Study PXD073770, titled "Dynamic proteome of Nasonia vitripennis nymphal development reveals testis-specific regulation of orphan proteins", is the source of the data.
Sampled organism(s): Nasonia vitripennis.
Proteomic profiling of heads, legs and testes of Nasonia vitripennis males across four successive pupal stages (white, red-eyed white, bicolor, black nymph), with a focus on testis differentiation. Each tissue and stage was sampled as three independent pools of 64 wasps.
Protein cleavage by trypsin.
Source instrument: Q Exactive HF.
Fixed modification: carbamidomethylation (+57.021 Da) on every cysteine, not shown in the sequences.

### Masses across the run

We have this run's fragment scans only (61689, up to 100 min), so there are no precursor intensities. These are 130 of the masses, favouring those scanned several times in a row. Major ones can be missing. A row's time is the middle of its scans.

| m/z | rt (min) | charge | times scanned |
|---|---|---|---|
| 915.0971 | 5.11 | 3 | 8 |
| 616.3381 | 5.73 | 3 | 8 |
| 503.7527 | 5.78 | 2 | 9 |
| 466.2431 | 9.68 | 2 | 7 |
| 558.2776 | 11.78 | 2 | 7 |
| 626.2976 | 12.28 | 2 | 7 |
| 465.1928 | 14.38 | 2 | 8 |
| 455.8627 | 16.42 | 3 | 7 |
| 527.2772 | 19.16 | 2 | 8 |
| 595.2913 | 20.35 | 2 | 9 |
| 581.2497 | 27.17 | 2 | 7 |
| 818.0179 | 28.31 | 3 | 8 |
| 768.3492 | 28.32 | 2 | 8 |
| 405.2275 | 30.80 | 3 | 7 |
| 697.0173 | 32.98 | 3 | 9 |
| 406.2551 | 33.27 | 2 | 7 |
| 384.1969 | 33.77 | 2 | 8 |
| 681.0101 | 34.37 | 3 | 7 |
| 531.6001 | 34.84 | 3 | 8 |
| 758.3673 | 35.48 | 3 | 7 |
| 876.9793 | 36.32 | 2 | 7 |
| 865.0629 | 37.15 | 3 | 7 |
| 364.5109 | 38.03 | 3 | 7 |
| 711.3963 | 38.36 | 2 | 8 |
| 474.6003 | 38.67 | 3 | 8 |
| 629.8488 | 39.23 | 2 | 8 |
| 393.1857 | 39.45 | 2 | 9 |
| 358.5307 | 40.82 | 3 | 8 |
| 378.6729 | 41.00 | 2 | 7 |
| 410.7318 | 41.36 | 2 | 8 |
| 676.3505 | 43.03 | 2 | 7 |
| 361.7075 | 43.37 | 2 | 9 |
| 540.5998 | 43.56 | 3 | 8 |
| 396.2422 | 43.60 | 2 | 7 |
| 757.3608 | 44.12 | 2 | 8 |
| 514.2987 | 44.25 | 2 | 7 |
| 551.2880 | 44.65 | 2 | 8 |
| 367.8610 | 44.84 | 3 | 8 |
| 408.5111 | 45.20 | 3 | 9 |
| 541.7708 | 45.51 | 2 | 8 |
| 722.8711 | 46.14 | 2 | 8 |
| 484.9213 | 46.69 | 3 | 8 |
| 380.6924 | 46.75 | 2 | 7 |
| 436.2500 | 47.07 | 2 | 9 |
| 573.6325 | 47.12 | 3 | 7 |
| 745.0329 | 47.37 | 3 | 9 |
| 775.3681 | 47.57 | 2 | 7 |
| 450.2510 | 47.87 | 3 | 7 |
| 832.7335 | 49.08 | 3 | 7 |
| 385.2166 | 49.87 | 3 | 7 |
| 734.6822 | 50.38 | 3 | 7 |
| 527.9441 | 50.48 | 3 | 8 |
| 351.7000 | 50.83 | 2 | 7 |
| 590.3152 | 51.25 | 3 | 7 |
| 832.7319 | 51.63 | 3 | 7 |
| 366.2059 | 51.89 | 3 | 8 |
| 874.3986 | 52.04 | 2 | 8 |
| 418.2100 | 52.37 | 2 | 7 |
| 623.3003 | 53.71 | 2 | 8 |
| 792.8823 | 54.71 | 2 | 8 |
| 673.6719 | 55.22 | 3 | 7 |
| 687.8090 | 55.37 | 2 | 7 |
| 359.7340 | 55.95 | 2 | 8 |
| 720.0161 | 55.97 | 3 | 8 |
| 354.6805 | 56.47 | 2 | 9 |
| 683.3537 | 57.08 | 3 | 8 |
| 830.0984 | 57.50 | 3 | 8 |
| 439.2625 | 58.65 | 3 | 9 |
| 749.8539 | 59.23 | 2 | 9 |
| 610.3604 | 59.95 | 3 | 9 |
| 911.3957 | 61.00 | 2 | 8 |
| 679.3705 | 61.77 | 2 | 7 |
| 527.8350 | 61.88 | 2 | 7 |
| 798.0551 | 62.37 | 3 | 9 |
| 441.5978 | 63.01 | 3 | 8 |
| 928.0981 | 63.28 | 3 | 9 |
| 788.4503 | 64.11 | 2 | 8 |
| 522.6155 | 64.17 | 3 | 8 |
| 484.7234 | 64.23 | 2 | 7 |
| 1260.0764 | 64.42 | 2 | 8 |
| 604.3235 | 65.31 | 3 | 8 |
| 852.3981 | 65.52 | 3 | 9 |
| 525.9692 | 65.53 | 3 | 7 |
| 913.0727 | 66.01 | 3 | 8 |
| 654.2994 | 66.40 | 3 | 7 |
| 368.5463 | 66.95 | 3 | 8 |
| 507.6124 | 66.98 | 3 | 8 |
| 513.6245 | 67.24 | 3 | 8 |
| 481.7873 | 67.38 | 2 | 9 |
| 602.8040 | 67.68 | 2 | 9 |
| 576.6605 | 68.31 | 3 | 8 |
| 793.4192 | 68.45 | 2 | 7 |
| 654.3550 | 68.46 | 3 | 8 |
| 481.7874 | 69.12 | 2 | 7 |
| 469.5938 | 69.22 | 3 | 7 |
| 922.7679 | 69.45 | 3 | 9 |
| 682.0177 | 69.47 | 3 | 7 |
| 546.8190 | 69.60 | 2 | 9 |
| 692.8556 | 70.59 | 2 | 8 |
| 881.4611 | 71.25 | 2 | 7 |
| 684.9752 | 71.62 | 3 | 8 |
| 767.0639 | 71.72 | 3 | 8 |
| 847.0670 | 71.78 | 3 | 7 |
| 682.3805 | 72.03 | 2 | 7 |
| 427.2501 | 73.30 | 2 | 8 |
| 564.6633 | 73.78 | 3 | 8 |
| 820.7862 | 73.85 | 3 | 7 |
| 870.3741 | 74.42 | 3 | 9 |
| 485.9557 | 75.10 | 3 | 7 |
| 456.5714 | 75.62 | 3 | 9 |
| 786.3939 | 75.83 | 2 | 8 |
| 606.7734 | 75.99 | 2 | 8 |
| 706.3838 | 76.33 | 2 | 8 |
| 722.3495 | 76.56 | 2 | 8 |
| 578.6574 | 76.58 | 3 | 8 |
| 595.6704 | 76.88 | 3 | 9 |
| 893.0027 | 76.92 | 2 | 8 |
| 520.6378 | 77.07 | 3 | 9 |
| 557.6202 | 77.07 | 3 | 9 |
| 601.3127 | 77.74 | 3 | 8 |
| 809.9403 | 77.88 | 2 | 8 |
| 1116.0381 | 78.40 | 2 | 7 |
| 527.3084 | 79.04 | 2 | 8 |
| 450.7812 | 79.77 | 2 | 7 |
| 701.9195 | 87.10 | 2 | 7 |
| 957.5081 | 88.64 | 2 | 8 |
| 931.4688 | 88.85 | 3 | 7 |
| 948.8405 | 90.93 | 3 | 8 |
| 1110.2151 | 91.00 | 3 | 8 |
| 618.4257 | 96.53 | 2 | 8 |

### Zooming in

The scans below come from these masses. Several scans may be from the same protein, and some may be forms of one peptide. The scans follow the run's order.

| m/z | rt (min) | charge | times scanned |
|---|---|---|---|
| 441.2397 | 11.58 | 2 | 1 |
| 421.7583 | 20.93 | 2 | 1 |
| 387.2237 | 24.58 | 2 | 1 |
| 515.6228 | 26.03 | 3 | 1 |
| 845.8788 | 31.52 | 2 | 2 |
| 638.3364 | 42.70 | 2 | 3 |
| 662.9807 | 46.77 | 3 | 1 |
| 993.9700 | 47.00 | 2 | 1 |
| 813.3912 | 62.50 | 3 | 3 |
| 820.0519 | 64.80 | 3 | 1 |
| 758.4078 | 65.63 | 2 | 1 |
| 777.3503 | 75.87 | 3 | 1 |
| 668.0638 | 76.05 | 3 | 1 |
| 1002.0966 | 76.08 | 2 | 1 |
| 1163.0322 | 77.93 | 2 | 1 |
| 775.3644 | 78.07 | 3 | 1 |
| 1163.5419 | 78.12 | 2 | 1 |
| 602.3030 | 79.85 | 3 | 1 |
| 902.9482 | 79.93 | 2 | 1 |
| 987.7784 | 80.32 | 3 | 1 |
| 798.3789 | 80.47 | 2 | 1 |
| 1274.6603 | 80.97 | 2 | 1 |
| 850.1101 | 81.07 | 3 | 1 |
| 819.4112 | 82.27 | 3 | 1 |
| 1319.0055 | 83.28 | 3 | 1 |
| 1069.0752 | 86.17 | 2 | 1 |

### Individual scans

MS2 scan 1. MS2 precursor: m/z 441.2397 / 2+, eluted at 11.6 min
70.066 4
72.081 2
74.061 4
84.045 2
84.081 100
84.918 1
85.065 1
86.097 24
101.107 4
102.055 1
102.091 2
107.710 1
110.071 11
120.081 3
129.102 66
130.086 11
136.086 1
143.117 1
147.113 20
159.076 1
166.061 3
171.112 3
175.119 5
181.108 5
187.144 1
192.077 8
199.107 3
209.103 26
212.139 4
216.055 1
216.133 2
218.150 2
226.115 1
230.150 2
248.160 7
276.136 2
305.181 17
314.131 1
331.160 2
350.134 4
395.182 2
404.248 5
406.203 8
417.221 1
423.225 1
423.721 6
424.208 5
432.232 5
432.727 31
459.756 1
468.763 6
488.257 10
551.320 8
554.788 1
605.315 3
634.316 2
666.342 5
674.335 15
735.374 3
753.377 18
Identified fragments:
imm(K-NH3)	84.081
y(1)-H2O	129.102
parent-NH3^2	432.727
y(1)	147.113
y(7)	753.377
y(3)	305.181
y(1)-NH3	130.086
y(5)	551.320
y(2)	248.160
parent-H2O^2	432.232
y(6)	666.342
y(4)	404.248
a(1)	101.107
imm(T)	74.061
internal-SDF	350.134
imm(F)	120.081
b(2)-NH3	199.107
b(7)	735.374
y(2)-H2O	230.150
imm(V)	72.081
b(3)	331.160
b(2)	216.133
b(6)	634.316
b(3)-NH3	314.131
ID: KSDFVGTK
P(correct): 0.99
From: phosphoglucomutase (alpha-D-glucose-1,6-bisphosphate-dependent) (100124235, A0A7M7LMW8)

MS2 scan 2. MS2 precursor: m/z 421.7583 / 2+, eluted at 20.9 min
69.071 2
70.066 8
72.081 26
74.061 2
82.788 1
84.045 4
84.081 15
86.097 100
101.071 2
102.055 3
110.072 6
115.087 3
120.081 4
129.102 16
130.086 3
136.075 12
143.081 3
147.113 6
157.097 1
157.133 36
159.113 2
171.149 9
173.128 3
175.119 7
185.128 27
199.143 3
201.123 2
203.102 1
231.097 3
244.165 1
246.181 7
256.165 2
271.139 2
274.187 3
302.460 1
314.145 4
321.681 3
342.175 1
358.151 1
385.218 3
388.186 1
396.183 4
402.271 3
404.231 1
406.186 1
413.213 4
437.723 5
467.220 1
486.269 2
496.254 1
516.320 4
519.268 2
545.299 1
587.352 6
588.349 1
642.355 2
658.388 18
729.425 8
Identified fragments:
imm(L/I)	86.097
a(2)	157.133
b(2)	185.128
imm(V)	72.081
y(7)	658.388
y(1)-H2O	129.102
imm(K-NH3)	84.081
internal-VV-CO	171.149
y(8)	729.425
y(2)	246.181
y(1)	147.113
y(6)	587.352
internal-AANG	314.145
internal-VV	199.143
y(1)-NH3	130.086
y(4)	402.271
internal-AA	143.081
internal-AA-CO	115.087
b(3)	256.165
internal-NGV	271.139
internal-ANGV	342.175
internal-GV	157.097
ID: IAAANGVVK
P(correct): 0.99
From: phosphoglucomutase (alpha-D-glucose-1,6-bisphosphate-dependent) (100124235, A0A7M7LMW8)

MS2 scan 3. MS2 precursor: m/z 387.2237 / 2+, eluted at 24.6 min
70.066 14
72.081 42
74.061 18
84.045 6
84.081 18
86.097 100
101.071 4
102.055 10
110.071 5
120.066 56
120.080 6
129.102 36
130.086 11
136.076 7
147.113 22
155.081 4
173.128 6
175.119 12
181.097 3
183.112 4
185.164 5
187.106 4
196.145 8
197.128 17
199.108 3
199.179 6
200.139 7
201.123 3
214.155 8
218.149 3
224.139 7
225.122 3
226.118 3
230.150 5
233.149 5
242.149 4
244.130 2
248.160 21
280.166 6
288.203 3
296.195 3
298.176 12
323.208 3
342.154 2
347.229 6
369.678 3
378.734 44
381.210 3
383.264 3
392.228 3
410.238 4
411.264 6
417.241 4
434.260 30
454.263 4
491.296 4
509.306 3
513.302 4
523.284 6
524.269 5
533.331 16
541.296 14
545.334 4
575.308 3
Identified fragments:
imm(L/I)	86.097
y(1)	120.066
imm(V)	72.081
imm(T)	74.061
imm(K-NH3)	84.081
b(5)	541.296
imm(P)	70.066
internal-PTV	298.176
y(1)-H2O	102.055
internal-PTV-H2O	280.166
b(5)-H2O	523.284
b(5)-NH3	524.269
y(2)	233.149
a(5)	513.302
b(2)-H2O	226.118
b(2)	244.130
ID: DKPTVIT
P(correct): 0.75
From: phosphoglucomutase (alpha-D-glucose-1,6-bisphosphate-dependent) (100124235, A0A7M7LMW8), if the peptide is right

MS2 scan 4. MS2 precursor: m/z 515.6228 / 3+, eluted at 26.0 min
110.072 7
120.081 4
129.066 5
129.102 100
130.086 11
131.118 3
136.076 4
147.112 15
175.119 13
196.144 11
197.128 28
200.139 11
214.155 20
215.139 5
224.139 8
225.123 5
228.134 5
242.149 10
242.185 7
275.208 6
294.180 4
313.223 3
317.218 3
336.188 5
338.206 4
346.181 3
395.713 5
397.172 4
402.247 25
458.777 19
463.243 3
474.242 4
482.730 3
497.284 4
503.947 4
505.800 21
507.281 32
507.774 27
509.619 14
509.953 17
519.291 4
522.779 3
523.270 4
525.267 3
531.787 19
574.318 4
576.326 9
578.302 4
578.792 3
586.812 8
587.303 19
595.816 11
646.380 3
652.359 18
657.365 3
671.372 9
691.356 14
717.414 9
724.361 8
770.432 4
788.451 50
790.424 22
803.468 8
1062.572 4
Identified fragments:
y(1)-H2O	129.102
y(6)^2	402.247
a(2)	214.155
y(10)-NH3^2	587.303
y(9)^2	531.787
y(11)^2	652.359
parent-H2O^3 iso1	509.953
y(1)	147.112
parent-H2O^3	509.619
y(1)-NH3	130.086
y(10)^2	595.816
b(2)	242.149
b(7)-H2O	724.361
b(2)-H2O	224.139
y(10)-H2O^2	586.812
b(2)-NH3	225.123
internal-DKRP	497.284
y(9)-NH3^2	523.270
imm(F)	120.081
y(9)	1062.572
y(2)	294.180
y(4)	519.291
y(9)-H2O^2	522.779
ID: QLLQGSDKRPQFK
P(correct): 0.99
From: phosphoglucomutase (alpha-D-glucose-1,6-bisphosphate-dependent) (100124235, A0A7M7LMW8)

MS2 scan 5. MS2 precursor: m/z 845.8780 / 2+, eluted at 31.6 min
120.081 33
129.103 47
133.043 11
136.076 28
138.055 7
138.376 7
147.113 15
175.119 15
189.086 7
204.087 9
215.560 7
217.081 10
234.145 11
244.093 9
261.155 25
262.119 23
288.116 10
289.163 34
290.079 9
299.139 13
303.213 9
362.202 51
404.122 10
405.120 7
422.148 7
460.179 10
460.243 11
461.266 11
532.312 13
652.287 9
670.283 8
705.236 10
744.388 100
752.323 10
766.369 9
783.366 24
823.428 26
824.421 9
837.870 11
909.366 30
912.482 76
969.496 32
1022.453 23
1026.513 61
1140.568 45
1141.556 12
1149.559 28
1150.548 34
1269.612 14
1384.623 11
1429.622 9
Identified fragments:
y(7)	744.388
y(9)	912.482
y(11)	1026.513
y(3)	362.202
y(1)-H2O	129.103
y(12)	1140.568
imm(F)	120.081
y(10)	969.496
y(2)	261.155
b(2)	262.119
y(1)	147.113
y(13)	1269.612
y(5)	532.312
y(4)	461.266
imm(C(cam))	133.043
internal-NCE	404.122
b(6)-NH3	705.236
y(14)	1429.622
internal-CE	290.079
internal-EN	244.093
b(3)	422.148
b(3)-NH3	405.120
ID: FNCENGGPAPDAVTNK
P(correct): 0.99
From: phosphoglucomutase (alpha-D-glucose-1,6-bisphosphate-dependent) (100124235, A0A7M7LMW8)

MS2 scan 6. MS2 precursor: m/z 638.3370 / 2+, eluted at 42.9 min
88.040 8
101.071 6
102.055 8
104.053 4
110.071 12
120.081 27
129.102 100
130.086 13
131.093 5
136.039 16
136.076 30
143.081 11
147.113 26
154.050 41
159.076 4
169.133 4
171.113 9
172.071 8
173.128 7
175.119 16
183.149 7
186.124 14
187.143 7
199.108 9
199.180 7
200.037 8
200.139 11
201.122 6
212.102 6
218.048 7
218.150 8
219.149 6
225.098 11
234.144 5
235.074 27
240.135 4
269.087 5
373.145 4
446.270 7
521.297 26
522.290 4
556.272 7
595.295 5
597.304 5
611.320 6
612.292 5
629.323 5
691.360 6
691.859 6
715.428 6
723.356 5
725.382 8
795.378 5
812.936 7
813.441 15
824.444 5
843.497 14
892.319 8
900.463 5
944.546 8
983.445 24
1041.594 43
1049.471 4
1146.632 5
Identified fragments:
y(1)-H2O	129.102
y(11)	1041.594
b(2)	235.074
y(11)^2	521.297
y(1)	147.113
y(9)	843.497
y(1)-NH3	130.086
y(2)-H2O	200.139
y(10)	944.546
y(2)	218.150
imm(D)	88.040
y(2)-NH3	201.122
y(7)	715.428
parent-H2O^2	629.323
imm(M)	104.053
ID: SM[Oxidation]PTGAAVDLVAK
P(correct): 0.99
From: phosphoglucomutase (alpha-D-glucose-1,6-bisphosphate-dependent) (100124235, A0A7M7LMW8)

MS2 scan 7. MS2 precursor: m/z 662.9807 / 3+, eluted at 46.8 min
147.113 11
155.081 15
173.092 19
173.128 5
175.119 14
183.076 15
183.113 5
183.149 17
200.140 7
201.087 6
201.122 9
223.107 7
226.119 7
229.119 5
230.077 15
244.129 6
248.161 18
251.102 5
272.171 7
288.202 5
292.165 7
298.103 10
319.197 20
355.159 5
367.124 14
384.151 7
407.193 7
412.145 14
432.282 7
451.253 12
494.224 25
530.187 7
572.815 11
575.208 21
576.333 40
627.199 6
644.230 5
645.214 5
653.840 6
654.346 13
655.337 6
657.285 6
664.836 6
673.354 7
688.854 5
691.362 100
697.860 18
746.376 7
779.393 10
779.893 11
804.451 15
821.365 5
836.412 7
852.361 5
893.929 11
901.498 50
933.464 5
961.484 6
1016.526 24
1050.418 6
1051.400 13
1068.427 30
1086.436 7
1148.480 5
Identified fragments:
y(7)	691.362
y(9)	901.498
y(6)	576.333
b(9)-H2O	1068.427
internal-SYKD	494.224
y(10)	1016.526
b(5)-H2O	575.208
y(3)	319.197
a(2)	173.092
y(2)	248.161
y(13)^2	697.860
y(8)	804.451
b(2)-H2O	183.076
internal-DN	230.077
b(4)-H2O	412.145
y(12)^2	654.346
y(9)^2	451.253
y(14)^2 iso1	779.893
y(11)^2	572.815
y(16)^2	893.929
y(1)	147.113
b(3)-H2O	298.103
y(14)^2	779.393
internal-SI	201.122
internal-YK	292.165
internal-YKD	407.193
y(7)-H2O	673.354
y(15)^2	836.412
internal-YS-CO	223.107
y(4)	432.282
b(9)	1086.436
b(2)	201.087
internal-KD	244.129
internal-SI-H2O	183.113
internal-SI-CO	173.128
internal-ID	229.119
internal-YS	251.102
y(13)-H2O^2	688.854
ID: EADNYSYKDPIDGSIATK
P(correct): 0.99
From: phosphoglucomutase (alpha-D-glucose-1,6-bisphosphate-dependent) (100124235, A0A7M7LMW8)

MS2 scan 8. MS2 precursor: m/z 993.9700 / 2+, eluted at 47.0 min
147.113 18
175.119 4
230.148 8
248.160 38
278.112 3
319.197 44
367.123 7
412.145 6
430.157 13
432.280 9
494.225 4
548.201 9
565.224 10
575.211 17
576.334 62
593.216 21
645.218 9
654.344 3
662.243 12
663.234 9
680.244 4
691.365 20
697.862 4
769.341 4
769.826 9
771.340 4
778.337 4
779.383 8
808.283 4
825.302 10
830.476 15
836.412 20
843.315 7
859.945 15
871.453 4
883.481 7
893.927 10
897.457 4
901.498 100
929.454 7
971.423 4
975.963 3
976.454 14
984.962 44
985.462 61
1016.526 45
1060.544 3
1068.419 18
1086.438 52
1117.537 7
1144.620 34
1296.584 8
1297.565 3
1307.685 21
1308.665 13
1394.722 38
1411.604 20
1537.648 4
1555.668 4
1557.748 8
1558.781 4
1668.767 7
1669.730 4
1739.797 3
Same neutral mass as scan 7, at another charge and at about the same time. The peaks in common include scan 7's y(7), y(9), y(10), y(12)^2, y(13)^2, y(14)^2, y(15)^2 and y(16)^2.
Identified fragments:
y(9)	901.498
y(6)	576.334
parent-NH3^2	985.462
b(9)	1086.438
y(10)	1016.526
y(3)	319.197
parent-H2O^2	984.962
y(13)	1394.722
y(2)	248.160
y(11)	1144.620
b(5)	593.216
y(12)	1307.685
y(15)^2	836.412
y(7)	691.365
b(12)	1411.604
y(1)	147.113
b(9)-H2O	1068.419
b(5)-H2O	575.211
b(4)	430.157
b(6)-H2O	662.243
y(16)^2	893.927
a(5)	565.224
b(7)-H2O	825.302
y(4)	432.280
b(6)-NH3	663.234
b(14)-NH3^2	769.826
b(11)	1296.584
y(14)^2	779.383
y(2)-H2O	230.148
y(17)^2	929.454
b(7)	843.315
y(9)-H2O	883.481
b(15)	1668.767
b(4)-H2O	412.145
b(14)-H2O	1537.648
internal-SYKD	494.225
b(6)	680.244
b(14)	1555.668
y(13)^2	697.862
b(14)^2	778.337
b(8)	971.423
internal-NY	278.112
b(16)	1739.797
y(12)^2	654.344
ID: EADNYSYKDPIDGSIATK
P(correct): 0.99
From: phosphoglucomutase (alpha-D-glucose-1,6-bisphosphate-dependent) (100124235, A0A7M7LMW8)

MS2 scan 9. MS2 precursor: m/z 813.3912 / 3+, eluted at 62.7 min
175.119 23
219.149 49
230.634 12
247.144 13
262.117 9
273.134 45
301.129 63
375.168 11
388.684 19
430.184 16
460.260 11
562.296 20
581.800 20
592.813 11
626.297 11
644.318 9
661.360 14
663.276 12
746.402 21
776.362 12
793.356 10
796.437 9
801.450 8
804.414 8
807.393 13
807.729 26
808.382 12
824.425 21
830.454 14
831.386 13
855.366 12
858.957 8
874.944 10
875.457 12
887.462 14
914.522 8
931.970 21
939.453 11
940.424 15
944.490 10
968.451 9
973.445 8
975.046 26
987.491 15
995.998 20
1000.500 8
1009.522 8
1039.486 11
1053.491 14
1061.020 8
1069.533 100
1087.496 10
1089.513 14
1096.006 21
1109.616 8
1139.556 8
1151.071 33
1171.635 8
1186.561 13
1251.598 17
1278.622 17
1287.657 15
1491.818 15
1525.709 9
Identified fragments:
parent-H2O^3 iso1	807.729
b(20)^2	1096.006
y(13)^2	746.402
y(17)^2	887.462
y(15)^2	830.454
parent-H2O^3	807.393
y(18)^2	944.490
b(20)-NH3^2	1087.496
b(2)	262.117
y(9)	1109.616
y(19)-NH3^2	1000.500
y(16)^2	858.957
ID: FNCENGGPAPDAVTNKIYEITK
P(correct): 0.90
From: phosphoglucomutase (alpha-D-glucose-1,6-bisphosphate-dependent) (100124235, A0A7M7LMW8)
Probable co-eluting peptide: FVDGLMIHSGEPTNDYVNTATR (3+), giving y(1) 175.119, b(2) 247.144, y(5) 562.296, y(6) 661.360, y(7) 824.425, y(8) 939.453, y(9) 1053.491, y(11) 1251.598

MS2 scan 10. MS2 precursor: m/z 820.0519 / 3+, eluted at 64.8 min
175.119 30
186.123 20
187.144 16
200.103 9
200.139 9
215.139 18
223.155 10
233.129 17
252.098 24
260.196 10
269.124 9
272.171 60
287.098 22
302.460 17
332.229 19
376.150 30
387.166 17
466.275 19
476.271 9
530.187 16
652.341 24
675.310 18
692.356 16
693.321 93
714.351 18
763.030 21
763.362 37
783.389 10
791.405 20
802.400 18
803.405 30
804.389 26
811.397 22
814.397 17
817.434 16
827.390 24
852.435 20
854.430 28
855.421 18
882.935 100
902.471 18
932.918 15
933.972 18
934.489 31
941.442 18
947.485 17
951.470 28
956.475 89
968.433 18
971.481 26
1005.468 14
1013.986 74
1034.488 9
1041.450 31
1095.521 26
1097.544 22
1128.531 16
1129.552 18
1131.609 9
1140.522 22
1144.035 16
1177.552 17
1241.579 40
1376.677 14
Identified fragments:
y(17)^2	882.935
y(18)^2	956.475
y(19)^2	1013.986
y(21)^3 iso1	763.362
internal-PYD	376.150
y(16)^2	854.430
y(20)^2	1095.521
y(12)^2	652.341
b(3)-NH3	252.098
y(21)^3	763.030
y(3)	332.229
y(21)^2	1144.035
b(5)-NH3	530.187
y(19)-NH3^2	1005.468
y(14)^2	783.389
internal-GAA	200.103
b(3)	269.124
ID: NGPYDFGAAFDGDGDRNMIIGKK
P(correct): 0.90
From: phosphoglucomutase (alpha-D-glucose-1,6-bisphosphate-dependent) (100124235, A0A7M7LMW8)

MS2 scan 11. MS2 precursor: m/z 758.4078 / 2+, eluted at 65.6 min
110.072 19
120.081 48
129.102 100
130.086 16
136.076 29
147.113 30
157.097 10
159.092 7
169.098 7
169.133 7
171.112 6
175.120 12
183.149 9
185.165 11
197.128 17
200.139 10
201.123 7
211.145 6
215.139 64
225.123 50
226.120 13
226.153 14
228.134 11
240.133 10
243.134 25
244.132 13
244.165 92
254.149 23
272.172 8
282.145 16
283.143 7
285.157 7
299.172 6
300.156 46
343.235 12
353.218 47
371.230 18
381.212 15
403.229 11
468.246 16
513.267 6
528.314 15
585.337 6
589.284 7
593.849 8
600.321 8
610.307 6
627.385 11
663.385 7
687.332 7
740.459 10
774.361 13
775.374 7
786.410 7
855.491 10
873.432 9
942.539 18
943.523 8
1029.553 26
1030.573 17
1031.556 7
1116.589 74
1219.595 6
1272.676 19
Identified fragments:
y(1)-H2O	129.102
y(2)	244.165
y(11)	1116.589
a(2)	215.139
b(2)-H2O	225.123
b(3)	300.156
y(1)	147.113
y(10)	1029.553
b(2)	243.134
y(13)	1272.676
y(9)	942.539
internal-VP	197.128
b(3)-H2O	282.145
y(1)-NH3	130.086
b(5)-H2O	468.246
b(4)-H2O	381.212
y(5)	528.314
y(2)-H2O	226.153
y(3)	343.235
y(6)	627.385
internal-GV	157.097
y(7)	740.459
y(8)	855.491
internal-VNA	285.157
internal-VP-CO	169.133
internal-LG	171.112
ID: ELGVSSSDLVNAVPK selected as M+1
P(correct): 0.99
From: phosphoglucomutase (alpha-D-glucose-1,6-bisphosphate-dependent) (100124235, A0A7M7LMW8)

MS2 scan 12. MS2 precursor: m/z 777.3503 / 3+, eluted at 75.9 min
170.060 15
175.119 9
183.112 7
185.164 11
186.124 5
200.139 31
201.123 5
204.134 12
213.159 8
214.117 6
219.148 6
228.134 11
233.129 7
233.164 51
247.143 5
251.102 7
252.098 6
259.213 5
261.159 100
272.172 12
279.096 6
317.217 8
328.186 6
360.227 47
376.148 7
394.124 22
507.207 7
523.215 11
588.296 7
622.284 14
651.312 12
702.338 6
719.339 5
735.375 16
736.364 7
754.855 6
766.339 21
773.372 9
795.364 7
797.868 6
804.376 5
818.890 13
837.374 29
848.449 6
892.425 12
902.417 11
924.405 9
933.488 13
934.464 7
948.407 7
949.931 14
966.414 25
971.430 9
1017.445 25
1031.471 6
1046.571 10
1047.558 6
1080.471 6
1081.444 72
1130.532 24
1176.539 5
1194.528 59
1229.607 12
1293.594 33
Compared with scan 10, the neutral mass is about 128.10 Da lighter. Moved by the same mass, divided by the ion's charge: that scan's y(12)^2 to 588.296 (y(11)^2 here), y(14)^2 to 719.339 (y(13)^2 here), y(17)^2 to 818.890 (y(16)^2 here), y(18)^2 to 892.425 (y(17)^2 here), y(19)^2 to 949.931 (y(18)^2 here).
Identified fragments:
y(18)^2	949.931
y(16)^2	818.890
y(2)	204.134
y(17)^2	892.425
y(3)	317.217
y(11)^2	588.296
b(3)-NH3	252.098
y(19)^2	1031.471
y(14)^2	754.855
y(13)^2	719.339
y(2)-H2O	186.124
ID: NGPYDFGAAFDGDGDRNMIIGK
P(correct): 0.90
From: phosphoglucomutase (alpha-D-glucose-1,6-bisphosphate-dependent) (100124235, A0A7M7LMW8)

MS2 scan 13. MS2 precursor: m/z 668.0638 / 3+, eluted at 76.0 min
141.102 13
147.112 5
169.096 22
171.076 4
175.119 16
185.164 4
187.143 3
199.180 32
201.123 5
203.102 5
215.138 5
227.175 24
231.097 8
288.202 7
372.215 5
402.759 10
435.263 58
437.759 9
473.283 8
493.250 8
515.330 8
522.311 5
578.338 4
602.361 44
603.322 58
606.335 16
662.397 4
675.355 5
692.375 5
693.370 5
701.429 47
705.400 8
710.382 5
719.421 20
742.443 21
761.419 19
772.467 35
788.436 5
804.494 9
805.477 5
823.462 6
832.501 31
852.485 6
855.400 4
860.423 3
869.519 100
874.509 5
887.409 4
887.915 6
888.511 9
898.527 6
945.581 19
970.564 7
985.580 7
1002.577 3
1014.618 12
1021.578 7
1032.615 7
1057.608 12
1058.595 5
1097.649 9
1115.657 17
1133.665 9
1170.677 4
Identified fragments:
y(8)	869.519
y(8)^2	435.263
y(6)	701.429
y(5)	602.361
y(7)	772.467
a(2)	199.180
b(8)	832.501
b(2)	227.175
internal-PA	169.096
b(7)	719.421
b(9)	945.581
b(11)-H2O	1115.657
y(1)	175.119
internal-PA-CO	141.102
b(11)	1133.665
y(17)^2	888.511
y(4)	515.330
y(9)	970.564
y(2)	288.202
b(10)	1032.615
y(8)-NH3	852.485
internal-LS	201.123
y(11)	1170.677
b(6)	662.397
ID: LLIGQHGILSTPAVSNIIR
P(correct): 0.99
From: phosphoglucomutase (alpha-D-glucose-1,6-bisphosphate-dependent) (100124235, A0A7M7LMW8)

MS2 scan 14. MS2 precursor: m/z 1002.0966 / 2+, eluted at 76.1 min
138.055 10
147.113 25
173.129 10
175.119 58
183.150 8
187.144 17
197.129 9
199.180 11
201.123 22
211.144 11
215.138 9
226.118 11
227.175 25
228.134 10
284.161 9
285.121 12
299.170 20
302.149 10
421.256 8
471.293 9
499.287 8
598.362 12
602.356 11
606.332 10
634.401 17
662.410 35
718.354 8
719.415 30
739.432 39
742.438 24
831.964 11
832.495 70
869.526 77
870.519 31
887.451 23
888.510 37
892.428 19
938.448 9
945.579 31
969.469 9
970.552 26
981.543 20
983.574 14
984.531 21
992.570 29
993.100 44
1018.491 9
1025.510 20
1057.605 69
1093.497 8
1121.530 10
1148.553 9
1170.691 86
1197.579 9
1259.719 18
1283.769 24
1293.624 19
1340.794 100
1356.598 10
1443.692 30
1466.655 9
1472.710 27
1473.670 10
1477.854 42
Identified fragments:
y(13)	1340.794
y(11)	1170.691
y(8)	869.526
b(8)	832.495
y(10)	1057.605
y(1)	175.119
parent-NH3^2	993.100
y(14)	1477.854
y(14)^2	739.432
y(17)^2	888.510
b(6)	662.410
b(9)	945.579
b(7)	719.415
parent-H2O^2	992.570
y(9)	970.552
b(2)	227.175
y(12)	1283.769
internal-LS	201.123
internal-IGQ	299.170
a(6)	634.401
y(5)	602.356
a(2)	199.180
y(16)^2	831.964
internal-LS-CO	173.129
internal-NI	228.134
internal-HGIL	421.256
ID: LLIGQHGILSTPAVSNIIR selected as M+1
P(correct): 0.99
From: phosphoglucomutase (alpha-D-glucose-1,6-bisphosphate-dependent) (100124235, A0A7M7LMW8)

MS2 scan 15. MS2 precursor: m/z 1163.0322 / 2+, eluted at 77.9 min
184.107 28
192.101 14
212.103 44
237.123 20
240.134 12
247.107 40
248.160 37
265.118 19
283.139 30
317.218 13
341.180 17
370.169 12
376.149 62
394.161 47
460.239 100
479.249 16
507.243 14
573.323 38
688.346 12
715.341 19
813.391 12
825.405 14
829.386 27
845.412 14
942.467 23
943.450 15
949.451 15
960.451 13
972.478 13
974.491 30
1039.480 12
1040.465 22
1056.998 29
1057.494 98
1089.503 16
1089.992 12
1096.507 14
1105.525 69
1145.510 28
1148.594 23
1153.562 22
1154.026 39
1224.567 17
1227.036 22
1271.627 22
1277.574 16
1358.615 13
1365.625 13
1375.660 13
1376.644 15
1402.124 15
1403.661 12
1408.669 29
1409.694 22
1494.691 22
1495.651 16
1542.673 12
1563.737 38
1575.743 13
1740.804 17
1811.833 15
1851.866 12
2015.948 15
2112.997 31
Identified fragments:
y(20)^2	1105.525
parent-H2O^2	1154.026
y(19)	2112.997
y(9)	974.491
y(19)^2	1056.998
y(13)	1494.691
b(19)^2	1040.465
y(15)	1740.804
y(10)	1089.503
y(18)	2015.948
y(16)	1811.833
y(20)-H2O^2	1096.507
y(14)-H2O	1575.743
y(12)	1365.625
y(3)	317.218
b(9)	960.451
b(20)^2	1089.992
b(8)-H2O	813.391
ID: N[Deamidated]PPGFAFVEFEDARDAEDAVK
P(correct): 0.85
Close rivals: NPPGFAFVEFEDARDAEDAVK selected as M+1 (0.10)
The 1 Da shift has two readings: isotope or deamidation.
From: Uncharacterized protein (A0A7M7QGZ4)

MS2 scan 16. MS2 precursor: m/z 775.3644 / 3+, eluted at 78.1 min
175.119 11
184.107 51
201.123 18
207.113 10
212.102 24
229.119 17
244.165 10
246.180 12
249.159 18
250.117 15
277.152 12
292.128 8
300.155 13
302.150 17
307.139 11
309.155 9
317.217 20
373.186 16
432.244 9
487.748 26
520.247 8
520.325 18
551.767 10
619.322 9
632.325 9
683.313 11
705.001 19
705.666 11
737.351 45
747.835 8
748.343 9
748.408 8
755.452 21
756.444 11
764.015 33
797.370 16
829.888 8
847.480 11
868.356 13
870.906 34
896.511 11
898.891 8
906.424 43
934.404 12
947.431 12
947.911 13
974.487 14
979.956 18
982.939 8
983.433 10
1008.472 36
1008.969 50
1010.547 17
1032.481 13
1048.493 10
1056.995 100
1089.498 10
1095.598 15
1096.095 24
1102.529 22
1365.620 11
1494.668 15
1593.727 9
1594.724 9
Against scan 15, this peptide measures about 0.98 Da lighter. Shared peaks include scan 15's y(3), y(9), y(12), y(13) and y(19)^2.
Identified fragments:
y(19)^2	1056.995
a(2)	184.107
y(18)^2 iso1	1008.969
y(20)^3	737.351
y(16)^2	906.424
y(18)^2	1008.472
y(15)^2	870.906
y(9)^2	487.748
b(2)	212.102
y(3)	317.217
y(19)^3	705.001
y(17)^2	979.956
internal-VE-CO	201.123
internal-VE	229.119
internal-PGF	302.150
y(14)^2	797.370
internal-PGFA	373.186
y(13)	1494.668
y(9)	974.487
y(2)	246.180
y(12)	1365.620
y(12)^2	683.313
y(4)	432.244
y(6)	632.325
y(14) iso1	1594.724
y(13)^2 iso1	748.343
b(3)	309.155
y(14)	1593.727
internal-PGFAFV	619.322
y(13)^2	747.835
b(3)-NH3	292.128
ID: NPPGFAFVEFEDARDAEDAVK
P(correct): 0.99
From: Uncharacterized protein (A0A7M7QGZ4)

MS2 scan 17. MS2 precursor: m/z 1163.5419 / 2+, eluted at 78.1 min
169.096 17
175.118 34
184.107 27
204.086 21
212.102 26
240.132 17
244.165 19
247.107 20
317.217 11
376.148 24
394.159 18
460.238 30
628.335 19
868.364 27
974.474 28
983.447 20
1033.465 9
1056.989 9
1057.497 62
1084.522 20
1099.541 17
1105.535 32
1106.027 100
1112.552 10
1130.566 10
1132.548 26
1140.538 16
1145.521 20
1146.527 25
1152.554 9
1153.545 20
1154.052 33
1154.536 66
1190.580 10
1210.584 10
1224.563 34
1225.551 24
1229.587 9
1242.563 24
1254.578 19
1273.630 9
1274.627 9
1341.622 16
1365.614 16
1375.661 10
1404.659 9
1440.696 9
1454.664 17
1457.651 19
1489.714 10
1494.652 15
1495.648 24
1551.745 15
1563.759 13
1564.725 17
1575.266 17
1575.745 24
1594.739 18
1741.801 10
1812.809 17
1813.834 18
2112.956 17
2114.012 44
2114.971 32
Identified fragments:
y(20)^2 iso1	1106.027
y(19)^2 iso1	1057.497
parent-NH3^2	1154.052
y(20)^2	1105.535
y(9)	974.474
a(2)	184.107
b(2)	212.102
y(13) iso1	1495.648
y(14)-H2O	1575.745
parent-H2O^2	1153.545
y(19)	2112.956
y(12)	1365.614
y(13)	1494.652
y(3)	317.217
y(19)^2	1056.989
ID: NPPGFAFVEFEDARDAEDAVK selected as M+2
P(correct): 0.55
Close rivals: N[Deamidated]PPGFAFVEFEDARDAEDAVK selected as M+1 (0.10)
The 1 Da shift has two readings: isotope or deamidation.
From: Uncharacterized protein (A0A7M7QGZ4), if the peptide is right

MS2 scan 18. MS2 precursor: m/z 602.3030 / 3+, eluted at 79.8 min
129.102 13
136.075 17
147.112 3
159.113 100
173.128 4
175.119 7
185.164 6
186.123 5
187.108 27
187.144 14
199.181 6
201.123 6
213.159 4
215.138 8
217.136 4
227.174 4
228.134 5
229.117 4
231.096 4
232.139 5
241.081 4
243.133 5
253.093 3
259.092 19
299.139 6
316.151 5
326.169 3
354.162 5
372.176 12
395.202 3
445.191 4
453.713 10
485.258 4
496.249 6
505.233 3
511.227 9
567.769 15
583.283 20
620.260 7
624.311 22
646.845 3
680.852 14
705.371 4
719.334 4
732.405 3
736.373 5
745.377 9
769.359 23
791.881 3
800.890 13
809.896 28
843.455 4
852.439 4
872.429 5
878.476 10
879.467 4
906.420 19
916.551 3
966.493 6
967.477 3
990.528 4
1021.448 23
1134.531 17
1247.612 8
Identified fragments:
a(2)	159.113
y(13)^2	809.896
b(2)	187.108
y(6)	769.359
y(8)	1021.448
y(10)^2	624.311
y(5)	583.283
y(7)	906.420
internal-EE	259.092
imm(Y)	136.075
y(9)	1134.531
y(9)^2	567.769
y(11)^2	680.852
y(13)-H2O^2	800.890
internal-EEI	372.176
y(7)^2	453.713
y(12)^2	745.377
y(8)^2	511.227
internal-EI-CO	215.138
y(10)	1247.612
y(1)	175.119
y(4)	496.249
internal-IL-CO	199.181
internal-VE-CO	201.123
y(12)-H2O^2	736.373
internal-EI	243.133
b(3)	316.151
y(2)	232.139
internal-EE-CO	231.096
internal-EE-H2O	241.081
internal-VE	229.117
internal-EEIL	485.258
internal-IL	227.174
b(4)	445.191
internal-DH	253.093
y(3)	395.202
ID: SVEEILLDHWSTYGR
P(correct): 0.99
From: phosphoglucomutase (alpha-D-glucose-1,6-bisphosphate-dependent) (100124235, A0A7M7LMW8)

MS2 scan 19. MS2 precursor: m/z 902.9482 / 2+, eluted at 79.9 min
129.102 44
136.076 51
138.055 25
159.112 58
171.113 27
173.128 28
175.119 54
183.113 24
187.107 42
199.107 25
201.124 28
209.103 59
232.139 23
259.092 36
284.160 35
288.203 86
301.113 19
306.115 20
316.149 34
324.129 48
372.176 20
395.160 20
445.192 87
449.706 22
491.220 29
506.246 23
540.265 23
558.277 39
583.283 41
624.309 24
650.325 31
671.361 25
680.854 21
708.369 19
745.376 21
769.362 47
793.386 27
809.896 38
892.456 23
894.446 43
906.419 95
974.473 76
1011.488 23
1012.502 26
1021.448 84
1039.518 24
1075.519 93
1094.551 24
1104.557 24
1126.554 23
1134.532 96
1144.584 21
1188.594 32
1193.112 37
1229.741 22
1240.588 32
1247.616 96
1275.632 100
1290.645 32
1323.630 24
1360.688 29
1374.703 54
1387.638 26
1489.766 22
Same neutral mass as scan 18, at another charge and at about the same time. The peaks in common include that scan's y(7), y(8), y(9), y(10), y(10)^2, y(11)^2, y(12)^2 and y(13)^2.
Identified fragments:
y(10)	1247.616
y(9)	1134.532
y(7)	906.419
b(4)	445.192
y(8)	1021.448
a(2)	159.112
y(1)	175.119
imm(Y)	136.076
y(6)	769.362
b(2)	187.107
y(5)	583.283
b(5)	558.277
y(13)^2	809.896
internal-EE	259.092
b(3)	316.149
y(11)	1360.688
b(6)	671.361
y(10)^2	624.309
y(2)	232.139
b(5)-H2O	540.265
y(11)^2	680.854
y(12)^2	745.376
internal-EEI	372.176
ID: SVEEILLDHWSTYGR
P(correct): 0.99
From: phosphoglucomutase (alpha-D-glucose-1,6-bisphosphate-dependent) (100124235, A0A7M7LMW8)
Probable co-eluting peptide: AM[Oxidation]SIM[Oxidation]NSFVNDIFER (2+), giving y(6) 793.386, y(7) 892.456, y(8) 1039.518, y(9) 1126.554, y(10) 1240.588, y(11) 1387.638

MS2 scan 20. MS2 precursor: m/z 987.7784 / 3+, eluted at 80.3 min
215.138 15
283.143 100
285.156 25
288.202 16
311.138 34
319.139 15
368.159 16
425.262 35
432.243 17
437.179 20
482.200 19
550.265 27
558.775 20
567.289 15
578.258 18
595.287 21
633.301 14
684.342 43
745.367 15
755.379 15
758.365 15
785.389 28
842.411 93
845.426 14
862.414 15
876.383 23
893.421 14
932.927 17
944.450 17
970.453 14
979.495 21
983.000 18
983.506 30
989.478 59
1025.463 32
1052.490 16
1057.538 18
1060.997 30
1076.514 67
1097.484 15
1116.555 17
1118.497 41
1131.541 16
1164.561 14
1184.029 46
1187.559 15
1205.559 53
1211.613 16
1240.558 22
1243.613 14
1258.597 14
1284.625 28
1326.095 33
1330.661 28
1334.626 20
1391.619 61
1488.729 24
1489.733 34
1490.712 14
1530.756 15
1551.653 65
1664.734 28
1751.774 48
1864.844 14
Identified fragments:
a(2)	283.143
y(8)	842.411
y(10)	1076.514
y(14)	1551.653
y(13)	1391.619
y(9)	989.478
y(11)	1205.559
y(16)	1751.774
y(22)^2	1184.029
y(6)	684.342
y(21)^2	1118.497
y(3)	425.262
b(2)	311.138
y(25)^2	1326.095
y(19)^2	1025.463
y(20)^2	1060.997
y(15)	1664.734
y(7)	785.389
internal-GNL	285.156
y(16)^2	876.383
y(23)^2	1240.558
b(5)	595.287
b(4)	482.200
b(5)-NH3	578.258
y(17)^2	932.927
b(3)	368.159
y(2)	288.202
b(10)	1097.484
a(5)	567.289
y(11)-H2O	1187.559
internal-FGN	319.139
y(17)	1864.844
ID: YFGNLMDAGQLSLCGEESFGTGSDHIR
P(correct): 0.99
From: phosphoglucomutase (alpha-D-glucose-1,6-bisphosphate-dependent) (100124235, A0A7M7LMW8)

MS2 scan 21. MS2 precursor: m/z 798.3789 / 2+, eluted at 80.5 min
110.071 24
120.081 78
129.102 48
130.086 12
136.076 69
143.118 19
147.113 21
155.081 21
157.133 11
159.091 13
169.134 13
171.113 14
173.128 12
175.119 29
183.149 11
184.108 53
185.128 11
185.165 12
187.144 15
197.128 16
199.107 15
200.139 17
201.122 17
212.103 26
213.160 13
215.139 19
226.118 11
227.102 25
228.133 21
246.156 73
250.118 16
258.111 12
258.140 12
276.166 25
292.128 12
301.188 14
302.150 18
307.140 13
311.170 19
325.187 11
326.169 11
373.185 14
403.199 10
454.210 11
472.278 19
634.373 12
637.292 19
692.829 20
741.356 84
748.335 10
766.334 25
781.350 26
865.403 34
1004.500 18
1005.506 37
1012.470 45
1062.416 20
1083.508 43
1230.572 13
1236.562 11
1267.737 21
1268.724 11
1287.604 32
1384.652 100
Against scan 16, the neutral mass is about 728.33 Da lighter. Recurring here: scan 16's b(2). Moved by the same mass, divided by the ion's charge: scan 16's y(9) to 246.156 (y(2) here), y(12) to 637.292 (y(5) here), y(13) to 766.334 (y(6) here), y(14) to 865.403 (y(7) here), y(19)^2 to 692.829 (y(12)^2 here).
Identified fragments:
y(12)	1384.652
y(13)^2	741.356
imm(F)	120.081
y(2)	246.156
a(2)	184.108
y(8)	1012.470
y(9)	1083.508
y(7)	865.403
y(11)	1287.604
y(1)	175.119
b(2)	212.103
y(6)	766.334
internal-PG	155.081
y(12)^2	692.829
y(5)	637.292
internal-PGF	302.150
internal-PGFA	373.185
y(10)	1230.572
b(3)-NH3	292.128
ID: NPPGFAFVEFEDAR
P(correct): 0.99
From: Uncharacterized protein (A0A7M7QGZ4)

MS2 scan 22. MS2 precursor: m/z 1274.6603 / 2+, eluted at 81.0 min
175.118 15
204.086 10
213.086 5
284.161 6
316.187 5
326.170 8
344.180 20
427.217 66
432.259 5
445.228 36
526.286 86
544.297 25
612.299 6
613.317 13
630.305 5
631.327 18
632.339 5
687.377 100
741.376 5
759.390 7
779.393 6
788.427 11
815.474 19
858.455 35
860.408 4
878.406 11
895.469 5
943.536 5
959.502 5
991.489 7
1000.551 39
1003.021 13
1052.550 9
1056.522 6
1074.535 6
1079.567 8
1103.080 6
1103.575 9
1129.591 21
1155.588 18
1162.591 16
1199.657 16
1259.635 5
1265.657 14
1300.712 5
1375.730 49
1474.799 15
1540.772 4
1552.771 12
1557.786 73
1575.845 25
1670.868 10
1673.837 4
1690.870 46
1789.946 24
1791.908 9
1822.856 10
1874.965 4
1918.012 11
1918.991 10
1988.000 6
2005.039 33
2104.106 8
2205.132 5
Identified fragments:
y(7)	687.377
b(5)-H2O	526.286
b(4)-H2O	427.217
y(13)	1375.730
y(16)	1690.870
y(10)	1000.551
b(4)	445.228
b(8)	858.455
y(19)	2005.039
b(5)	544.297
y(15)	1575.845
y(17)	1789.946
y(11)	1129.591
b(3)	344.180
y(8)	815.474
b(11)-H2O	1155.588
b(6)	631.327
y(14)	1474.799
y(1)	175.118
parent-H2O^2	1265.657
b(6)-H2O	613.317
y(19)^2	1003.021
y(15)^2	788.427
y(18)	1918.012
y(21)^2 iso1	1103.575
y(20)^2	1052.550
y(20)	2104.106
b(3)-H2O	326.170
b(7)	759.390
b(10)-H2O	1056.522
b(10)	1074.535
y(21)^2	1103.080
y(19)-NH3	1988.000
y(9)	943.536
y(12)-NH3	1259.635
b(2)-H2O	213.086
a(3)	316.187
y(17)^2	895.469
y(4)	432.259
y(18)^2	959.502
b(7)-H2O	741.376
y(21)	2205.132
y(16)-NH3	1673.837
ID: [Acetyl]-TSLTVSQVDTVVFEGQKPGTSGLR
P(correct): 0.90
From: phosphoglucomutase (alpha-D-glucose-1,6-bisphosphate-dependent) (100124235, A0A7M7LMW8)

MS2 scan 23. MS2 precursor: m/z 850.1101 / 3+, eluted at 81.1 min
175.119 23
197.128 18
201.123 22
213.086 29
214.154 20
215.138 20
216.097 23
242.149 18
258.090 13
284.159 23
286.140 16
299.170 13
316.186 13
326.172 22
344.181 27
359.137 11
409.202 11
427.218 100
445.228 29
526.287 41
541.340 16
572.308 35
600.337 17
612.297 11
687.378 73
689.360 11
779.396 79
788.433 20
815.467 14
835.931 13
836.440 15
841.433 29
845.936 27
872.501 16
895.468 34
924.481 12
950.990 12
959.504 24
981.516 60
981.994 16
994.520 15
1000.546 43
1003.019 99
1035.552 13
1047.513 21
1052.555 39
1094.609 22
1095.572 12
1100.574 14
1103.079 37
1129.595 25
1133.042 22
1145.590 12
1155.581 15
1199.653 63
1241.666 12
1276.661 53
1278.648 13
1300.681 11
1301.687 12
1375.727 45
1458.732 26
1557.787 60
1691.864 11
Same neutral mass as scan 22, at another charge and at about the same time. The peaks in common include that scan's y(11), y(13), y(15)^2, y(17)^2, y(18)^2, y(19)^2, y(20)^2 and y(21)^2.
Identified fragments:
b(4)-H2O	427.218
y(19)^2	1003.019
y(7)	687.378
y(12)	1276.661
y(13)	1375.727
y(10)	1000.546
b(5)-H2O	526.287
y(20)^2	1052.555
y(21)^2	1103.079
y(6)-H2O	572.308
y(17)^2	895.468
b(2)-H2O	213.086
b(4)	445.228
b(8)-NH3	841.433
b(3)	344.181
y(16)^2	845.936
y(11)	1129.595
y(18)^2	959.504
y(1)	175.119
internal-SQ	216.097
b(3)-H2O	326.172
internal-SL	201.123
internal-LT	215.138
y(15)^2	788.433
internal-LT-H2O	197.128
b(11)-H2O	1155.581
y(8)	815.467
a(3)	316.186
y(18)-NH3^2	950.990
ID: [Acetyl]-TSLTVSQVDTVVFEGQKPGTSGLR
P(correct): 0.99
From: phosphoglucomutase (alpha-D-glucose-1,6-bisphosphate-dependent) (100124235, A0A7M7LMW8)

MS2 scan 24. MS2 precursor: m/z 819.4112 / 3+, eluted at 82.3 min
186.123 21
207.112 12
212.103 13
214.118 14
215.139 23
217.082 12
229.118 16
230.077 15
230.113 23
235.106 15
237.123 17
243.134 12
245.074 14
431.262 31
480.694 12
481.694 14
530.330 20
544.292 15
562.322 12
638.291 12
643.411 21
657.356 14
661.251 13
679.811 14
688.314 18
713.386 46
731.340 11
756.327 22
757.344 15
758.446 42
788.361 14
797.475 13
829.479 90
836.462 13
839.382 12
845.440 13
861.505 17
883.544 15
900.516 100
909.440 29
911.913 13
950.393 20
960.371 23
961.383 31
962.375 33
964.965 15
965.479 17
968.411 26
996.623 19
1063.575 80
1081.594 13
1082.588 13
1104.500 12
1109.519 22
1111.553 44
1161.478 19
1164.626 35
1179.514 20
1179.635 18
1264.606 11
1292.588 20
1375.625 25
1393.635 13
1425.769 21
Identified fragments:
y(9)	900.516
y(8)	829.479
y(10)	1063.575
y(7)	758.446
y(11)	1164.626
y(4)	431.262
b(9)	968.411
b(13)-H2O	1375.625
internal-LT	215.139
b(7)	756.327
y(6)	643.411
internal-VN-CO	186.123
b(12)	1292.588
b(11)	1179.514
b(9)-H2O	950.393
y(5)	530.330
b(13)-H2O^2	688.314
internal-DL	229.118
internal-YA	235.106
internal-VN	214.118
b(2)	245.074
b(13)	1393.635
internal-PN	212.103
b(12)-NH3^2	638.291
internal-YA-CO	207.112
a(2)	217.082
ID: EDFGGLHPDPNLTYAADLVNAVK
P(correct): 0.99
From: phosphoglucomutase (alpha-D-glucose-1,6-bisphosphate-dependent) (100124235, A0A7M7LMW8)

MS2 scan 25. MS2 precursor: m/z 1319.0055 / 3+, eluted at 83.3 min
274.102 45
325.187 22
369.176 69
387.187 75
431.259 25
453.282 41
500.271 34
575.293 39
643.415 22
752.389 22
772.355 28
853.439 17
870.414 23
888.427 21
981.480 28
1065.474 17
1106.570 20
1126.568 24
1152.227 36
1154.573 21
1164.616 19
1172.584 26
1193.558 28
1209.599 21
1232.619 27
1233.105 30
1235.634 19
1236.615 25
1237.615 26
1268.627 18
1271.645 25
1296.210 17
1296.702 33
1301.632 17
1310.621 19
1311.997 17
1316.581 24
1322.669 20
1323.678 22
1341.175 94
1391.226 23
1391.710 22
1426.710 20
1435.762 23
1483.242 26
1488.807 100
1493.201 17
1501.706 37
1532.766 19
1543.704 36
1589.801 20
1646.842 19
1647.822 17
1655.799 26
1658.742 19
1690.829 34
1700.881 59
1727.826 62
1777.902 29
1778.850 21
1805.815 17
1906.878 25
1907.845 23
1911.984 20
Identified fragments:
y(14)	1488.807
y(25)^2	1341.175
y(16)	1700.881
b(24)^2	1232.619
b(12)	1172.584
y(28)^2	1483.242
b(13)	1271.645
y(4)	431.259
b(22)^2	1126.568
b(9)-H2O	870.414
internal-PNL	325.187
y(6)	643.415
b(9)	888.427
b(12)-H2O	1154.573
y(21)^2	1106.570
y(37)^2	1911.984
y(11)	1164.616
y(31)^2	1646.842
y(29)^2	1532.766
parent-H2O^3	1311.997
ID: ELGVSSSDLVNAVPKEDFGGLHPDPNLTYAADLVNAVK selected as M+3
P(correct): 0.85
Close rivals: ELGSVSSDLVNAVPKEDFGGLHPDPNLTYAADLVNAVK selected as M+3 (0.05)
These differ by one swap of neighbours.
From: phosphoglucomutase (alpha-D-glucose-1,6-bisphosphate-dependent) (100124235, A0A7M7LMW8)

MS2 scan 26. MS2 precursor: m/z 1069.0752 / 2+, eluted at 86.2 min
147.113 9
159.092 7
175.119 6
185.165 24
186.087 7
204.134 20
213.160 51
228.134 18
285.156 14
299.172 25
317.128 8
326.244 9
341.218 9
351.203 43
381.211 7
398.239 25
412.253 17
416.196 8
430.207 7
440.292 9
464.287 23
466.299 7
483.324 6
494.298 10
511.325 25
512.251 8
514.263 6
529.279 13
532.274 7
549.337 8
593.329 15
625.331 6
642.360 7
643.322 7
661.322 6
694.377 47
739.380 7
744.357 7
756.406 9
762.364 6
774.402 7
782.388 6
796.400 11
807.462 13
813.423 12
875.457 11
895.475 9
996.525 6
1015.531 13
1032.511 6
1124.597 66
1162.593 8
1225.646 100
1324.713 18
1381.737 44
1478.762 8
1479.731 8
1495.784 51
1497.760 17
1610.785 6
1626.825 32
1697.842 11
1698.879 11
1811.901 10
Identified fragments:
y(11)	1225.646
y(10)	1124.597
y(14)	1495.784
b(2)	213.160
y(6)	694.377
y(13)	1381.737
y(3)	351.203
y(15)	1626.825
internal-INA	299.172
b(5)	511.325
a(2)	185.165
y(4)	464.287
y(2)	204.134
internal-IN	228.134
y(12)	1324.713
internal-LINA	412.253
y(5)	593.329
y(7)	807.462
b(8)	813.423
b(8)-NH3	796.400
y(16)	1697.842
b(5)-NH3	494.298
y(17)	1811.901
internal-LIN	341.218
b(3)	326.244
b(7)	756.406
b(9)-NH3	895.475
y(1)	147.113
y(14)-NH3	1478.762
internal-NAM	317.128
internal-NA	186.087
b(7)-NH3	739.380
b(6)	642.360
b(6)-NH3	625.331
b(10)-NH3	996.525
ID: VLINAMNGVTGPYITEIFGK
P(correct): 0.99
From: phosphoglucomutase (alpha-D-glucose-1,6-bisphosphate-dependent) (100124235, A0A7M7LMW8)

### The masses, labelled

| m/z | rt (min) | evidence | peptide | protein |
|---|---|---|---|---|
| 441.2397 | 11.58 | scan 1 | KSDFVGTK | phosphoglucomutase (alpha-D-glucose-1,6-bisphosphate-dependent) (A0A7M7LMW8) |
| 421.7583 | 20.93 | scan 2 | IAAANGVVK | phosphoglucomutase (alpha-D-glucose-1,6-bisphosphate-dependent) (A0A7M7LMW8) |
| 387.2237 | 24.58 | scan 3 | DKPTVIT (uncertain) | phosphoglucomutase (alpha-D-glucose-1,6-bisphosphate-dependent) (A0A7M7LMW8), if the peptide is right |
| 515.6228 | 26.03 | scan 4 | QLLQGSDKRPQFK | phosphoglucomutase (alpha-D-glucose-1,6-bisphosphate-dependent) (A0A7M7LMW8) |
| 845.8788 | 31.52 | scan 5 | FNCENGGPAPDAVTNK | phosphoglucomutase (alpha-D-glucose-1,6-bisphosphate-dependent) (A0A7M7LMW8) |
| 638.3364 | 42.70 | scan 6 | SM[Oxidation]PTGAAVDLVAK | phosphoglucomutase (alpha-D-glucose-1,6-bisphosphate-dependent) (A0A7M7LMW8) |
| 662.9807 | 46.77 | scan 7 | EADNYSYKDPIDGSIATK | phosphoglucomutase (alpha-D-glucose-1,6-bisphosphate-dependent) (A0A7M7LMW8) |
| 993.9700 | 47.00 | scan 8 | EADNYSYKDPIDGSIATK | phosphoglucomutase (alpha-D-glucose-1,6-bisphosphate-dependent) (A0A7M7LMW8) |
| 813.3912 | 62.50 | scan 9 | FNCENGGPAPDAVTNKIYEITK | phosphoglucomutase (alpha-D-glucose-1,6-bisphosphate-dependent) (A0A7M7LMW8) |
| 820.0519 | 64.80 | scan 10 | NGPYDFGAAFDGDGDRNMIIGKK | phosphoglucomutase (alpha-D-glucose-1,6-bisphosphate-dependent) (A0A7M7LMW8) |
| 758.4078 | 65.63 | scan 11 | ELGVSSSDLVNAVPK selected as M+1 | phosphoglucomutase (alpha-D-glucose-1,6-bisphosphate-dependent) (A0A7M7LMW8) |
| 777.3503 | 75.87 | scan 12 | NGPYDFGAAFDGDGDRNMIIGK | phosphoglucomutase (alpha-D-glucose-1,6-bisphosphate-dependent) (A0A7M7LMW8) |
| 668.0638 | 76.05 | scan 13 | LLIGQHGILSTPAVSNIIR | phosphoglucomutase (alpha-D-glucose-1,6-bisphosphate-dependent) (A0A7M7LMW8) |
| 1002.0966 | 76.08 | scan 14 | LLIGQHGILSTPAVSNIIR selected as M+1 | phosphoglucomutase (alpha-D-glucose-1,6-bisphosphate-dependent) (A0A7M7LMW8) |
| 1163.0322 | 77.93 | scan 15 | N[Deamidated]PPGFAFVEFEDARDAEDAVK | Uncharacterized protein (A0A7M7QGZ4) |
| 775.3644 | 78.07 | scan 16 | NPPGFAFVEFEDARDAEDAVK | Uncharacterized protein (A0A7M7QGZ4) |
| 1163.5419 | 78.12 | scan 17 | NPPGFAFVEFEDARDAEDAVK selected as M+2 (uncertain) | Uncharacterized protein (A0A7M7QGZ4), if the peptide is right |
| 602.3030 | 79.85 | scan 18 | SVEEILLDHWSTYGR | phosphoglucomutase (alpha-D-glucose-1,6-bisphosphate-dependent) (A0A7M7LMW8) |
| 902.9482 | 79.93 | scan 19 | SVEEILLDHWSTYGR | phosphoglucomutase (alpha-D-glucose-1,6-bisphosphate-dependent) (A0A7M7LMW8) |
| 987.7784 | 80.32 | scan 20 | YFGNLMDAGQLSLCGEESFGTGSDHIR | phosphoglucomutase (alpha-D-glucose-1,6-bisphosphate-dependent) (A0A7M7LMW8) |
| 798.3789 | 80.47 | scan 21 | NPPGFAFVEFEDAR | Uncharacterized protein (A0A7M7QGZ4) |
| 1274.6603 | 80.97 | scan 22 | [Acetyl]-TSLTVSQVDTVVFEGQKPGTSGLR | phosphoglucomutase (alpha-D-glucose-1,6-bisphosphate-dependent) (A0A7M7LMW8) |
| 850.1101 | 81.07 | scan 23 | [Acetyl]-TSLTVSQVDTVVFEGQKPGTSGLR | phosphoglucomutase (alpha-D-glucose-1,6-bisphosphate-dependent) (A0A7M7LMW8) |
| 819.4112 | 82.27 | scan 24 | EDFGGLHPDPNLTYAADLVNAVK | phosphoglucomutase (alpha-D-glucose-1,6-bisphosphate-dependent) (A0A7M7LMW8) |
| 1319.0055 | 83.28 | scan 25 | ELGVSSSDLVNAVPKEDFGGLHPDPNLTYAADLVNAVK selected as M+3 | phosphoglucomutase (alpha-D-glucose-1,6-bisphosphate-dependent) (A0A7M7LMW8) |
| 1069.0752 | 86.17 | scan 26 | VLINAMNGVTGPYITEIFGK | phosphoglucomutase (alpha-D-glucose-1,6-bisphosphate-dependent) (A0A7M7LMW8) |

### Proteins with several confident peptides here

- Scans 1, 2, 4, 5, 6, 7, 8, 9, 10, 11, 12, 13, 14, 18, 19, 20, 22, 23, 24, 25 and 26: 17 peptides of phosphoglucomutase (alpha-D-glucose-1,6-bisphosphate-dependent) (100124235, A0A7M7LMW8). These scans cover residues 2-25, 77-104, 131-152, 208-301, 335-347, 362-388, 409-423, 452-459 and 471-488 of its 563 residues. Scan 3 may belong here too.
- Scans 15, 16 and 21: 2 peptides of Uncharacterized protein (A0A7M7QGZ4). These scans cover residues 45-65 of its 201 residues. Scan 17 may belong here too.